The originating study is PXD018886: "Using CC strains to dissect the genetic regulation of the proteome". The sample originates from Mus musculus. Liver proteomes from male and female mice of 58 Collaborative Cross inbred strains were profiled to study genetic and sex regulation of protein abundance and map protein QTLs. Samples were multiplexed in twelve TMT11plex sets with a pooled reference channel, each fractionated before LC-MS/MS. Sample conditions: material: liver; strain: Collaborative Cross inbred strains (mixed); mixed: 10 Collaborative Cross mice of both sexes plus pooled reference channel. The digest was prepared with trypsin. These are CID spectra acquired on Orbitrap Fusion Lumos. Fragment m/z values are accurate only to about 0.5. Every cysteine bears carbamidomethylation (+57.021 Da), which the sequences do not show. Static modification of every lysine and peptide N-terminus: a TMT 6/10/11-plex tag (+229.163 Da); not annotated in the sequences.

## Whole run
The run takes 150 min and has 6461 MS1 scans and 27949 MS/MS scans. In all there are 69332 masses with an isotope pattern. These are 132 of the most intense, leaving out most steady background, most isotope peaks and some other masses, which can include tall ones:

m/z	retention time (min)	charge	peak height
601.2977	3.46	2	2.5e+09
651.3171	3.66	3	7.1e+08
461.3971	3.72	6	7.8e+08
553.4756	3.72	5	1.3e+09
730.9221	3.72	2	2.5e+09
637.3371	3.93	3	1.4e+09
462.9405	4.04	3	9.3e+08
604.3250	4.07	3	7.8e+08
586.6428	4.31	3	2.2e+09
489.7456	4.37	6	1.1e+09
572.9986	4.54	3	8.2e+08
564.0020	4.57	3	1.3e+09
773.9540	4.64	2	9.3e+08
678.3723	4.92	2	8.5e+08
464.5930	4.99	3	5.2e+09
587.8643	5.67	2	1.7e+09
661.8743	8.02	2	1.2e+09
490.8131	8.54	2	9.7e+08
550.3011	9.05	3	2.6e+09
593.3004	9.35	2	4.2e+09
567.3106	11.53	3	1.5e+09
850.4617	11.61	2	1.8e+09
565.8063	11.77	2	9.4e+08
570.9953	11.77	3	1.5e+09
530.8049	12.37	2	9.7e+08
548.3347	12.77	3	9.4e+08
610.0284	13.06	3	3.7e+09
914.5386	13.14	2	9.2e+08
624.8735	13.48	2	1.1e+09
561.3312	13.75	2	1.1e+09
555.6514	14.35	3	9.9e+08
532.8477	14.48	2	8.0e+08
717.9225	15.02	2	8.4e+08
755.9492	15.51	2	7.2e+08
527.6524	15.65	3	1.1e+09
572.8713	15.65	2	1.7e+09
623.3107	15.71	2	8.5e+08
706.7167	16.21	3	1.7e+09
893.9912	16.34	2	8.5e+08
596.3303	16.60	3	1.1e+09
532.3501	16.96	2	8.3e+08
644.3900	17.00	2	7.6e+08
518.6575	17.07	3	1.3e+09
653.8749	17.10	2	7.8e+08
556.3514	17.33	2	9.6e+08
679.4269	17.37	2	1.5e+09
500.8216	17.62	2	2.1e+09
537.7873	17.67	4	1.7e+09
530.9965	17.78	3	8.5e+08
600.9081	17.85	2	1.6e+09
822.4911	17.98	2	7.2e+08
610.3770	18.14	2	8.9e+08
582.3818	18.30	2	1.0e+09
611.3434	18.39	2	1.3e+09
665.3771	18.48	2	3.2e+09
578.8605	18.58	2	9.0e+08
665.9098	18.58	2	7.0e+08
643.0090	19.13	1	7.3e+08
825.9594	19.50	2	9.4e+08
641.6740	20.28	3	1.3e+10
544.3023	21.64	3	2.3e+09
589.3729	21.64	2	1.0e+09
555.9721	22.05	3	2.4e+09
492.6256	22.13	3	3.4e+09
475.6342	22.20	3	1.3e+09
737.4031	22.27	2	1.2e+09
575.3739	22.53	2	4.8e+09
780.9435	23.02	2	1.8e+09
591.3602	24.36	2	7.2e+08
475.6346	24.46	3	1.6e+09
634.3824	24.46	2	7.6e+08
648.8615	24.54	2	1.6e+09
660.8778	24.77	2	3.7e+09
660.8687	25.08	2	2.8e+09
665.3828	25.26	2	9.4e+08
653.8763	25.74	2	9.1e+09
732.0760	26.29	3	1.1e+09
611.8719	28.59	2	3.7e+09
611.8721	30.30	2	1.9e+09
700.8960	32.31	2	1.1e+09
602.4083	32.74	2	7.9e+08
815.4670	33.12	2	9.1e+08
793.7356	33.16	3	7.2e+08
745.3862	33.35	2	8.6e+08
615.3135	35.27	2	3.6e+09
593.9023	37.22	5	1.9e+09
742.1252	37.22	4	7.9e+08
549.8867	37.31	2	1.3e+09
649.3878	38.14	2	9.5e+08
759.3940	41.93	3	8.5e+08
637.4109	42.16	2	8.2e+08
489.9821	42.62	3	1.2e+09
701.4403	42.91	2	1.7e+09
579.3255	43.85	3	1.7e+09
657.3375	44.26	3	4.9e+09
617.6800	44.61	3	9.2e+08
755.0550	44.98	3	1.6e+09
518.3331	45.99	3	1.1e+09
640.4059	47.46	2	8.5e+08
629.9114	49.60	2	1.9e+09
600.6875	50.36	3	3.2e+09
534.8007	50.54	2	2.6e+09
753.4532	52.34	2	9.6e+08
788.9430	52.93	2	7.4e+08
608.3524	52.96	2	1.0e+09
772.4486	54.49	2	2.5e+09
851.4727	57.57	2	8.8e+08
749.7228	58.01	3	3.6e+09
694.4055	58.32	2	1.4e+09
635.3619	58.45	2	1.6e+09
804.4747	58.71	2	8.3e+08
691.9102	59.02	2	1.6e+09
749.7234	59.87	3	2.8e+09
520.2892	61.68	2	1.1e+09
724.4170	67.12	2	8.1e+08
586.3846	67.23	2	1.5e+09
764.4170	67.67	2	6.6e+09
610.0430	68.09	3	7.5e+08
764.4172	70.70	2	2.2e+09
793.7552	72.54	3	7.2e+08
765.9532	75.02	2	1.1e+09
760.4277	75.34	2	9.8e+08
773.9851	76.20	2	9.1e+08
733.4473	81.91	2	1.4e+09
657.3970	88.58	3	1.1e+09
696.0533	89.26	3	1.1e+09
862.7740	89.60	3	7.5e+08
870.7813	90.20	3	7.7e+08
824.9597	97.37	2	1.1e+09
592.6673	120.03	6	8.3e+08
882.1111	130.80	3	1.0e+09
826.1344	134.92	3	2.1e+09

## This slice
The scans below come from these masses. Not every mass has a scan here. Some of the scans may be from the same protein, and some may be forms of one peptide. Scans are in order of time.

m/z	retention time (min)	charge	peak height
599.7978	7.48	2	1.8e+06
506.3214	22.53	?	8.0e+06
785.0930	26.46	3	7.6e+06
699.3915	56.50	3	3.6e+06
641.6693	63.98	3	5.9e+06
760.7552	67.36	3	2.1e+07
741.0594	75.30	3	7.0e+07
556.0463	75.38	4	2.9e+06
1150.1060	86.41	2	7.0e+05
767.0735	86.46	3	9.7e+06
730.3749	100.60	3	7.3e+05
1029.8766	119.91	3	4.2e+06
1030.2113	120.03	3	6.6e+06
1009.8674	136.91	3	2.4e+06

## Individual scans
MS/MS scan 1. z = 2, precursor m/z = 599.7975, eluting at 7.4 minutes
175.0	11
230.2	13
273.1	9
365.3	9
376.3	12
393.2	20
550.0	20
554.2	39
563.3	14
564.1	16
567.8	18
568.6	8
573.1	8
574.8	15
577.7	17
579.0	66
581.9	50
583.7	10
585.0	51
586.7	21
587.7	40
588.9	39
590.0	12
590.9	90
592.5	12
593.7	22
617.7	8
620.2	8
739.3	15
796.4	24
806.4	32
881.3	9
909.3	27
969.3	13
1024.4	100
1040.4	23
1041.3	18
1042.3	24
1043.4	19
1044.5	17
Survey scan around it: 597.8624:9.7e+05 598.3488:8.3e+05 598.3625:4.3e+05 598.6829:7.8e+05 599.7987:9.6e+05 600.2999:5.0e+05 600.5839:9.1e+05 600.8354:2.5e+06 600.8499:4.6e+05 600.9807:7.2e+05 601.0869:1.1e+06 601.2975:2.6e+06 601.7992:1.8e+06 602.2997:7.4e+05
Identified fragments: 175.0 = y1 | 620.2 = y5 | 806.4 = y6 | 393.2 = b1 | 739.3 = b3 | 796.4 = b4 | 909.3 = b5 | 1024.4 = b6 | 273.1 = y2-NH3 | 365.3 = a1 | 590.9 = precursor-H2O^2
Proposed sequence: YWCGIDR (prob. 0.99)

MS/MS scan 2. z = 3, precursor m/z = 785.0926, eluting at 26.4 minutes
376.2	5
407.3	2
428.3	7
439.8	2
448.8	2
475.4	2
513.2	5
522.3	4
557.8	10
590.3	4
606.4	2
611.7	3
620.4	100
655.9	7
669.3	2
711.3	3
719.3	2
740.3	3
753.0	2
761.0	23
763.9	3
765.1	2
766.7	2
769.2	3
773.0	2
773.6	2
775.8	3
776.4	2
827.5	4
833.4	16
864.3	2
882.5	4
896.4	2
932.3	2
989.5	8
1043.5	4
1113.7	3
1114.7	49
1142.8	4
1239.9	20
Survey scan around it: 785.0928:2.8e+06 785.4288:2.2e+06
Identified fragments: 376.2 = y1 | 475.4 = y2 | 590.3 = y3 | 719.3 = y4 | 833.4 = y5 | 1142.8 = y8 | 1239.9 = y9 | 620.4 = y9^2 | 655.9 = y10^2 | 763.9 = y12^2 | 428.3 = b2 | 669.3 = b5 | 740.3 = b6 | 827.5 = b7 | 1043.5 = b9 | 522.3 = b9^2 | 1114.7 = b10 | 557.8 = b10^2 | 606.4 = b11^2 | 761.0 = b14^2 | 882.5 = b16^2 | 989.5 = b18^2 | 513.2 = b9-H2O^2
Proposed sequence: PTPGSASSEAPPLVNEDVK (prob. 0.99)

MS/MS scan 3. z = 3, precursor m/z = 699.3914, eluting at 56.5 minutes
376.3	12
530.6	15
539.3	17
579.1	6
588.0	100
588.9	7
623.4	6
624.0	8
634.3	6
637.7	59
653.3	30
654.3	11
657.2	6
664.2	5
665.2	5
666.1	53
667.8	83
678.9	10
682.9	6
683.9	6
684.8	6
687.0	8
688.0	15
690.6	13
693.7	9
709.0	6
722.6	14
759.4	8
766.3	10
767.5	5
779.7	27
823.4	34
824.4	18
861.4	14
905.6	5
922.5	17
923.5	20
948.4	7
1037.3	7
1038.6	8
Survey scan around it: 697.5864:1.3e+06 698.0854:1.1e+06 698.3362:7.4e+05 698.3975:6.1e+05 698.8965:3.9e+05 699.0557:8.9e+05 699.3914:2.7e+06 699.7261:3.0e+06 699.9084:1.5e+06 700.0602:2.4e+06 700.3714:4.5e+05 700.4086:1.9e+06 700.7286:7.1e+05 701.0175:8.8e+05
Identified fragments: 376.3 = y1 | 539.3 = y2 | 653.3 = y3 | 766.3 = y4 | 823.4 = y5 | 759.4 = b5 | 530.6 = b7^2 | 637.7 = b9^2 | 666.1 = b10^2 | 722.6 = b11^2 | 779.7 = b12^2 | 861.4 = b13^2 | 588.0 = y8^2 or b8^2 | 922.5 = y6 or b6 | 654.3 = y3 iso1 | 824.4 = y5 iso1
Proposed sequence: PAIFTYHDVGLNYK (prob. 0.99)

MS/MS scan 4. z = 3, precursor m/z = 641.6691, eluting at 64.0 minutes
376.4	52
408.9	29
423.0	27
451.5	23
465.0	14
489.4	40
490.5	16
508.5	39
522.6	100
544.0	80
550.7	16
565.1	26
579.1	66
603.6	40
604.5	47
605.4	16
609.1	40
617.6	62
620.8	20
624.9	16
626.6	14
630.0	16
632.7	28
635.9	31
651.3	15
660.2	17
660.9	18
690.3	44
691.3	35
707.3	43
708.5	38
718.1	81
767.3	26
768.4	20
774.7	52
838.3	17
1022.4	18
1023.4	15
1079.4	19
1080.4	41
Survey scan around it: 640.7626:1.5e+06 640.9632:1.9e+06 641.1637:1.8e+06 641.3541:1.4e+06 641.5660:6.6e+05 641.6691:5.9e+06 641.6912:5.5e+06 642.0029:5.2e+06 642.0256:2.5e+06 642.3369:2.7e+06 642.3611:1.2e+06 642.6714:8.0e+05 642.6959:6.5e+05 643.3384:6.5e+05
Identified fragments: 690.3 = y6 | 1022.4 = y10 | 1079.4 = y11 | 609.1 = y12^2 | 718.1 = y14^2 | 489.4 = b2 | 707.3 = b4 | 423.0 = b5^2 | 451.5 = b6^2 | 508.5 = b8^2 | 544.0 = b9^2 | 617.6 = b10^2 | 635.9 = precursor-H2O^3 | 490.5 = b2 iso1 | 1023.4 = y10 iso1
Proposed sequence: VCFAHGGGAFPFTIGR (prob. 0.99)

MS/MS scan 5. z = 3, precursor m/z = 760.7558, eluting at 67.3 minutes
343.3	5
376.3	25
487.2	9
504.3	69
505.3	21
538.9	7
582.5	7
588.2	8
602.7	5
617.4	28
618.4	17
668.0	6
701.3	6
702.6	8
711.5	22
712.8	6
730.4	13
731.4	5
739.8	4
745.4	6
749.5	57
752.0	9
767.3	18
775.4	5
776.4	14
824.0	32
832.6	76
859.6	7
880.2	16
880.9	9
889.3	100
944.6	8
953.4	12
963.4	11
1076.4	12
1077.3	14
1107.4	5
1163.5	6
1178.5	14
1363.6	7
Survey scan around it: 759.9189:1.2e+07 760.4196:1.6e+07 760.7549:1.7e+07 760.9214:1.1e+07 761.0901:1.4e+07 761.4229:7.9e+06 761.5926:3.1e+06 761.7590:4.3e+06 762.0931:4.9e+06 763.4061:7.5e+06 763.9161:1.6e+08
Identified fragments: 376.3 = y1 | 504.3 = y2 | 617.4 = y3 | 730.4 = y4 | 859.6 = y5 | 602.7 = y9^2 | 343.3 = b1 | 963.4 = b6 | 1076.4 = b7 | 538.9 = b7^2 | 1163.5 = b8 | 582.5 = b8^2 | 668.0 = b10^2 | 711.5 = b11^2 | 832.6 = b13^2 | 889.3 = b14^2 | 953.4 = b15^2 | 487.2 = y2-NH3 | 702.6 = b11-H2O^2 | 880.2 = b14-H2O^2 | 767.3 = b12-H2O^2 or b12-NH3^2 | 505.3 = y2 iso1 | 731.4 = y4 iso1
Proposed sequence: LFSQEELSGNSELIQK (prob. 0.99)

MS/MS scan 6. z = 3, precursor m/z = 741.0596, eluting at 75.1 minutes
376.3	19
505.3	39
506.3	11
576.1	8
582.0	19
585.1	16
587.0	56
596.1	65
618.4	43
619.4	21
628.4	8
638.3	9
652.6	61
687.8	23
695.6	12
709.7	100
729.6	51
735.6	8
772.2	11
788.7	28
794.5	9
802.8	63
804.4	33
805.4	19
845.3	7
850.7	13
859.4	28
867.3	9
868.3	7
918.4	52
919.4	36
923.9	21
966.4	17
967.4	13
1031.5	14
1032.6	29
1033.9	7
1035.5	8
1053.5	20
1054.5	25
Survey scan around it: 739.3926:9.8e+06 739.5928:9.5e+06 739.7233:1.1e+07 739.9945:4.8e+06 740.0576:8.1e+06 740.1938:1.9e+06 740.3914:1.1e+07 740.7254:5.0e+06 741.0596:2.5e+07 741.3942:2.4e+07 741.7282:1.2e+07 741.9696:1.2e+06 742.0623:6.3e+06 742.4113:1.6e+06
Identified fragments: 376.3 = y1 | 505.3 = y2 | 618.4 = y3 | 804.4 = y4 | 918.4 = y5 | 1031.5 = y6 | 585.1 = y7^2 | 628.4 = y8^2 | 867.3 = b4 | 966.4 = b5 | 1053.5 = b6 | 596.1 = b7^2 | 652.6 = b8^2 | 709.7 = b9^2 | 802.8 = b10^2 | 859.4 = b11^2 | 923.9 = b12^2 | 1035.5 = b6-H2O | 506.3 = y2 iso1 | 619.4 = y3 iso1 | 805.4 = y4 iso1 | 919.4 = y5 iso1 | 967.4 = b5 iso1
Proposed sequence: WCYQVSHLNWLEK (prob. 0.99)

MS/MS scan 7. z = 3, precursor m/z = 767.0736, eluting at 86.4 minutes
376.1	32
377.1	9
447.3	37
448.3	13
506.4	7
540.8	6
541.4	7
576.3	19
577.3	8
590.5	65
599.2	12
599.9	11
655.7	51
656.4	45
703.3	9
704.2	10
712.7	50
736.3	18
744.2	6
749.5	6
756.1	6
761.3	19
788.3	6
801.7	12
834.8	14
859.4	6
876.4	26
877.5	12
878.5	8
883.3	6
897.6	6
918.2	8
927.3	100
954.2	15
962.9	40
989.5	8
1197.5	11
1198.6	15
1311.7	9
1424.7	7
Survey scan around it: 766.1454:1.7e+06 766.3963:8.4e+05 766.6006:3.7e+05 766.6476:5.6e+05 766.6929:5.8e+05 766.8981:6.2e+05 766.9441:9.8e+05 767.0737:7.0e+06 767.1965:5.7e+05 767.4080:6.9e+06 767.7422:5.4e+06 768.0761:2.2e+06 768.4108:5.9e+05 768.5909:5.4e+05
Identified fragments: 376.1 = y1 | 447.3 = y2 | 576.3 = y3 | 704.2 = y4 | 761.3 = y5 | 876.4 = y6 | 989.5 = y7 | 883.3 = b5 | 1197.5 = b9 | 599.2 = b9^2 | 655.7 = b10^2 | 712.7 = b11^2 | 927.3 = b15^2 | 962.9 = b16^2 | 859.4 = y6-NH3 | 540.8 = b8-H2O^2 | 590.5 = b9-H2O^2 | 703.3 = b11-H2O^2 | 448.3 = y2 iso1 | 577.3 = y3 iso1 | 877.5 = y6 iso1
Proposed sequence: FYDPMAGSVLLDGQEAK (prob. 0.99)

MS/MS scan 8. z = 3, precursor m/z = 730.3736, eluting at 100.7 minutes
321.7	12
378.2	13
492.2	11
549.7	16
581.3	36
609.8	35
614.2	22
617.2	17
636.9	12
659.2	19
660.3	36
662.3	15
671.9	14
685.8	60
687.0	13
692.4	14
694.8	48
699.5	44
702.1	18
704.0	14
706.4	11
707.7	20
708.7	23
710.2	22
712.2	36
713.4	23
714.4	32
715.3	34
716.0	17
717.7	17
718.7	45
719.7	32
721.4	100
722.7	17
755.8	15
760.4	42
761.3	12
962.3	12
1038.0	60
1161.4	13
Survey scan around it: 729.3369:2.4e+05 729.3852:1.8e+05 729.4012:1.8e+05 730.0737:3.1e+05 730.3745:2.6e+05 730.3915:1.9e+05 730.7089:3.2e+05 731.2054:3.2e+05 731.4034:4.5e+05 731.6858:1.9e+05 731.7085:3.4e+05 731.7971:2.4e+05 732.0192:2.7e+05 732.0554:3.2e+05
Identified fragments: 760.4 = y6 | 962.3 = y8 | 717.7 = y12^2 | 321.7 = b3^2 | 378.2 = b4^2 | 492.2 = b6^2 | 549.7 = b7^2 | 715.3 = b10^2 | 706.4 = b10-H2O^2 | 614.2 = b8^2 or a3 | 761.3 = y6 iso1
Proposed sequence: FHQLLDDESDPFDILR (prob. 0.60); else none of these (prob. 0.40)

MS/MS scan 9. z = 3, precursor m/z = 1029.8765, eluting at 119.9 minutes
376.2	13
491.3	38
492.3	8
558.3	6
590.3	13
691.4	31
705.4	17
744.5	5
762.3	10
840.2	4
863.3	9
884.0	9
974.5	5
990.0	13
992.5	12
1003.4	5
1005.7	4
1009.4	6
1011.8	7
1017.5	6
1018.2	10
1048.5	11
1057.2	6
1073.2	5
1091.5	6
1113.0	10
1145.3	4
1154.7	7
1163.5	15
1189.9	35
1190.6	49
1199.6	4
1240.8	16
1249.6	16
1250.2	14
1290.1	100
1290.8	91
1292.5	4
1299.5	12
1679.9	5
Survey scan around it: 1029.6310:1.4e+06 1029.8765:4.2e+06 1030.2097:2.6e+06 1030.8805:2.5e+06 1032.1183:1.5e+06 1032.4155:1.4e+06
Identified fragments: 376.2 = y1 | 491.3 = y2 | 590.3 = y3 | 691.4 = y4 | 762.3 = y5 | 863.3 = y6 | 992.5 = y7 | 558.3 = b4 | 705.4 = b5 | 1003.4 = b8 | 1679.9 = b14 | 884.0 = b15^2 | 1048.5 = b18^2 | 1113.0 = b19^2 | 1163.5 = b20^2 | 1299.5 = b23^2 | 974.5 = y7-H2O | 990.0 = b17-H2O^2 | 1154.7 = b20-H2O^2 | 1189.9 = b21-H2O^2 | 1240.8 = b22-H2O^2 | 1290.1 = b23-H2O^2 | 1249.6 = b10 or b22^2 | 492.3 = y2 iso1
Proposed sequence: GTGLFPSNFVTTDLSTEVETATVDK (prob. 0.99)

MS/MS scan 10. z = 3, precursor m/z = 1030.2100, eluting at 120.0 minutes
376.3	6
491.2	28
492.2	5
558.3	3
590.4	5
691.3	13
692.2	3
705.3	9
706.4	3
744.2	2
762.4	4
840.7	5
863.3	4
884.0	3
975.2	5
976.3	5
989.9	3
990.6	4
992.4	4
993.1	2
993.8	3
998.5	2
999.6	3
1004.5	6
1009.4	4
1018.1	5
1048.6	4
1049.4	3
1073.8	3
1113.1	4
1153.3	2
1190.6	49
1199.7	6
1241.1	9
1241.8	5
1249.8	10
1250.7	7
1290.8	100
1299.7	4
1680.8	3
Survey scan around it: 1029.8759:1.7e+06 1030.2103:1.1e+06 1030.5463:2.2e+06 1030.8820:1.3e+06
Compared with scan 9, this peptide measures about 1.00 Da heavier. Shared peaks include that scan's b23^2, y1, y2, y3, y4, y5, y6 and y7.
Identified fragments: 376.3 = y1 | 491.2 = y2 | 590.4 = y3 | 691.3 = y4 | 762.4 = y5 | 863.3 = y6 | 992.4 = y7 | 558.3 = b4 | 705.3 = b5 | 1004.5 = b8 | 1680.8 = b14 | 999.6 = b17^2 | 1199.7 = b21^2 | 1249.8 = b22^2 | 1299.7 = b23^2 | 990.6 = b17-H2O^2 | 1190.6 = b21-H2O^2 | 1241.1 = b22-H2O^2 | 1290.8 = b23-H2O^2 | 492.2 = y2 iso1 | 692.2 = y4 iso1 | 706.4 = b5 iso1
Proposed sequence: GTGLFPSN[+0.9840]FVTTDLSTEVETATVDK (prob. 0.60); else GTGLFPSNFVTTDLSTEVETATVDK selected as M+1 (prob. 0.30)

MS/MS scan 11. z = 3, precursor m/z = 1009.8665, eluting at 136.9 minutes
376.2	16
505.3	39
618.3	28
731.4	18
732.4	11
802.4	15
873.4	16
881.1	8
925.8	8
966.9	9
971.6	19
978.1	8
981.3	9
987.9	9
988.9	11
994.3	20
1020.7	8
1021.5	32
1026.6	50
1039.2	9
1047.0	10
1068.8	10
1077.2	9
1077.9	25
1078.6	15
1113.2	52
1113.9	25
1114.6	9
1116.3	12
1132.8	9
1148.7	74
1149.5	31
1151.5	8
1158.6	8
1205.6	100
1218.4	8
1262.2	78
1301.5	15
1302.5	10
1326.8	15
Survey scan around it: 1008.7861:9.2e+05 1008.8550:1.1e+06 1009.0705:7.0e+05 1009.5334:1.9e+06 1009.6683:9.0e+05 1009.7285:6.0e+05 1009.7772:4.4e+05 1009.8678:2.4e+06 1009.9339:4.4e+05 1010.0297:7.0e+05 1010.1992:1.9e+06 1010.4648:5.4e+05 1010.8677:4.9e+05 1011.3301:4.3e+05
Identified fragments: 376.2 = y1 | 505.3 = y2 | 618.3 = y3 | 731.4 = y4 | 802.4 = y5 | 873.4 = y6 | 1151.5 = y19^2 | 1077.9 = b17^2 | 1113.2 = b18^2 | 1148.7 = b19^2 | 1205.6 = b20^2 | 1262.2 = b21^2 | 1326.8 = b22^2 | 1021.5 = b16^2 or y17^2 | 732.4 = y4 iso1
Proposed sequence: M[+15.9949]VYSTCSLN[+0.9840]PVEDEAVIAALLEK (prob. 0.80); else M[+15.9949]VYSTCSLNPVEDEAVIAALLEK selected as M+1 (prob. 0.10)

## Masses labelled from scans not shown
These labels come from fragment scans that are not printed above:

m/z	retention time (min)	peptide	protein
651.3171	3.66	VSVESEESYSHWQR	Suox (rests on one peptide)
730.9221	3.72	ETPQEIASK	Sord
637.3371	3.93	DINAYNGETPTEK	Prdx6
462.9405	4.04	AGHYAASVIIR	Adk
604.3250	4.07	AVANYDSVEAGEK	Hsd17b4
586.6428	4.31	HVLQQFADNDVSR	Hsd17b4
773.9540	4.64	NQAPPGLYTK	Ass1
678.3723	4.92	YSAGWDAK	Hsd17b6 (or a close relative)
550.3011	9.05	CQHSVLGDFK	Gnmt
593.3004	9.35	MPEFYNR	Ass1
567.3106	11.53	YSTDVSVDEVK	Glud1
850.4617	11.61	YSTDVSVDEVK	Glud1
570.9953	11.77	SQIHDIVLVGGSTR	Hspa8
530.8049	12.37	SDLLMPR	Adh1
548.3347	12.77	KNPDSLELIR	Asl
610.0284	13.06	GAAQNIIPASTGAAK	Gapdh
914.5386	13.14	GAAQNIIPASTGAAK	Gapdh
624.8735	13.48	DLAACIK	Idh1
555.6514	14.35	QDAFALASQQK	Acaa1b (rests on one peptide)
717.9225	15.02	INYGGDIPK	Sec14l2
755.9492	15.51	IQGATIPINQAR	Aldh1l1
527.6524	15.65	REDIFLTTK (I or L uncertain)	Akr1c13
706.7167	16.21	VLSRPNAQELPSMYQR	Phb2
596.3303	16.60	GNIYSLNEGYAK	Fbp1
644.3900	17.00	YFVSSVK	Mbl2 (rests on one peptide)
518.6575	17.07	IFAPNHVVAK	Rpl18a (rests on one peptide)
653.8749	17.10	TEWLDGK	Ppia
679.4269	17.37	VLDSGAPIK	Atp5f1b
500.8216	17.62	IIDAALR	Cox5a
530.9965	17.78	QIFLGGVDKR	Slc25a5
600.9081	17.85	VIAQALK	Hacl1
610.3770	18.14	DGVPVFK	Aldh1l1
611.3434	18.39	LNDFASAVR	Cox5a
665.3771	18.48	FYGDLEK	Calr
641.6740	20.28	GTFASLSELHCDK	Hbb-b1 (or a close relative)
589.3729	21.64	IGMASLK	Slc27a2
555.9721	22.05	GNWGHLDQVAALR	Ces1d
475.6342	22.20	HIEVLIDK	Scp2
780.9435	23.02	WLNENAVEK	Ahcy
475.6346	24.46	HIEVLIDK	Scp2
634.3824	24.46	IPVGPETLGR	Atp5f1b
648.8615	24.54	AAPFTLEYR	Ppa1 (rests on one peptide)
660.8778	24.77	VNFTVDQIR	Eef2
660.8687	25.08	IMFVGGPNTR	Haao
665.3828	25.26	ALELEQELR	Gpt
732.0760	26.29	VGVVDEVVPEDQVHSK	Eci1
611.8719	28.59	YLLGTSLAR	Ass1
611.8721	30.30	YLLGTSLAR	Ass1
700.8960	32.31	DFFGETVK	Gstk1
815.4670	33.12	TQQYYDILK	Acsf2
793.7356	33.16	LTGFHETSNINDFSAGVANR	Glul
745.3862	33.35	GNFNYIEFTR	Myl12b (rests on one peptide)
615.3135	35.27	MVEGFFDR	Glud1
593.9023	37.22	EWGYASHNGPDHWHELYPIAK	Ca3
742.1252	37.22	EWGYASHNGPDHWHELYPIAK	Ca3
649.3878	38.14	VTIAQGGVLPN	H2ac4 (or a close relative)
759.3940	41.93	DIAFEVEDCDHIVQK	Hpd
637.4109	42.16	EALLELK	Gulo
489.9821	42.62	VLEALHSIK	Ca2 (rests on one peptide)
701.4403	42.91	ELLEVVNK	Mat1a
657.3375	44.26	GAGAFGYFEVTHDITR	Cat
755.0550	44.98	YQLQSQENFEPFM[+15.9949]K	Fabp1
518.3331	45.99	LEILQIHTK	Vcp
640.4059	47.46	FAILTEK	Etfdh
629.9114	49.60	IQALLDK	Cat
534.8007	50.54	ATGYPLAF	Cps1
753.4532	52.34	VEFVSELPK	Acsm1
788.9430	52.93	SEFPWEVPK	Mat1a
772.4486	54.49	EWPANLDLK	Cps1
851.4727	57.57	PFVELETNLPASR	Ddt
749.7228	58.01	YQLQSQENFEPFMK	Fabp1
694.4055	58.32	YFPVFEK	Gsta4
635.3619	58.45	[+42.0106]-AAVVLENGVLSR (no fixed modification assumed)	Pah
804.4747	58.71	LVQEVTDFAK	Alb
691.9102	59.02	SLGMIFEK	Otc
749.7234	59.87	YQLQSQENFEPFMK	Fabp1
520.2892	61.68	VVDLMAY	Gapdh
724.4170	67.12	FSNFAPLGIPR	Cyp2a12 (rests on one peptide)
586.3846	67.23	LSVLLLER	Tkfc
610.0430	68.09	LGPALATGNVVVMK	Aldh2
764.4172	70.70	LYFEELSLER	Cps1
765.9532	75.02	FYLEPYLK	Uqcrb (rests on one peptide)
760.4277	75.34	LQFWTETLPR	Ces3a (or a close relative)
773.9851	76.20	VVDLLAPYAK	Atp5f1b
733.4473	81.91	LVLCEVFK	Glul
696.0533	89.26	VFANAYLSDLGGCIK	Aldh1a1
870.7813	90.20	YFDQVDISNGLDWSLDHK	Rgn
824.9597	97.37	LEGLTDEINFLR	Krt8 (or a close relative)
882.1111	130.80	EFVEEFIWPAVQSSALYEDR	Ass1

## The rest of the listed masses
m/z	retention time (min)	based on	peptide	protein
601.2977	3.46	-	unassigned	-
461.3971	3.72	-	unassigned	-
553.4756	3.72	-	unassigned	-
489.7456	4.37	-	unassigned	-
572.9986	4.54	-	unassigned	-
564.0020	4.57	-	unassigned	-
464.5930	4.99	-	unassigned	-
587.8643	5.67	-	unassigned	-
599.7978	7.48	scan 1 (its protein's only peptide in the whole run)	YWCGIDR	Cd300lg (rests on one peptide)
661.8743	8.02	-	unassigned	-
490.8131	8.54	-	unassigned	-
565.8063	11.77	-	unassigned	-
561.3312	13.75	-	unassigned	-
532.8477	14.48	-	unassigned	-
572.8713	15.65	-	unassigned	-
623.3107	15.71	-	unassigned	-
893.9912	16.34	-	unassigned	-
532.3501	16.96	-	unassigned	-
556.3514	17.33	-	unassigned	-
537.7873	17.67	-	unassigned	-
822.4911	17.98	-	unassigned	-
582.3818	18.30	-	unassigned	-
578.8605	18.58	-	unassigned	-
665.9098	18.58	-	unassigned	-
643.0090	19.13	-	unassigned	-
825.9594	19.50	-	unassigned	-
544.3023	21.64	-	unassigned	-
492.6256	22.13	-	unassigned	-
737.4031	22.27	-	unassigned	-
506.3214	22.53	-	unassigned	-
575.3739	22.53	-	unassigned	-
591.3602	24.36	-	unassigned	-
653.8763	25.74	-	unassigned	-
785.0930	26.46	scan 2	PTPGSASSEAPPLVNEDVK	Rpn1
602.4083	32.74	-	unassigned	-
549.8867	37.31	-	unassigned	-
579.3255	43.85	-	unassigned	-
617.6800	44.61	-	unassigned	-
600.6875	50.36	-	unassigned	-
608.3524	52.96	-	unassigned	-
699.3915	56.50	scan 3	PAIFTYHDVGLNYK	Ndrg2
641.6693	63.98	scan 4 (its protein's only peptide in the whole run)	VCFAHGGGAFPFTIGR	Acmsd (rests on one peptide)
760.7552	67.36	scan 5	LFSQEELSGNSELIQK	Ndrg2
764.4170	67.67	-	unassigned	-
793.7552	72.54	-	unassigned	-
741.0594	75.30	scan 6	WCYQVSHLNWLEK	Rmdn3
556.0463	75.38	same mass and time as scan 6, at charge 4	WCYQVSHLNWLEK	Rmdn3
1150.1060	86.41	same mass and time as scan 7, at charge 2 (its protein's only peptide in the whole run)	FYDPMAGSVLLDGQEAK	Abcb4 (rests on one peptide)
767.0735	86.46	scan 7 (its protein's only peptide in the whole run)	FYDPMAGSVLLDGQEAK	Abcb4 (rests on one peptide)
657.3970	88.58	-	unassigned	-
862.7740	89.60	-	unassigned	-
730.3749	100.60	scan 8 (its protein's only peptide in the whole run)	FHQLLDDESDPFDILR (uncertain)	Habp4, if the peptide is right (rests on one peptide)
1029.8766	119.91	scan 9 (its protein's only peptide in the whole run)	GTGLFPSNFVTTDLSTEVETATVDK	Stam2 (rests on one peptide)
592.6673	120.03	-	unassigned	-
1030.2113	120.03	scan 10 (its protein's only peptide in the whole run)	GTGLFPSN[+0.9840]FVTTDLSTEVETATVDK (uncertain)	Stam2 (rests on one peptide)
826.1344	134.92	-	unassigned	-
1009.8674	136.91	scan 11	M[+15.9949]VYSTCSLN[+0.9840]PVEDEAVIAALLEK (uncertain)	Nsun2

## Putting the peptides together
- Scans 3 and 5: 2 peptides of Protein NDRG2 (Ndrg2, Q9QYG0). These scans cover residues 63-76 and 201-216 of its 371 residues.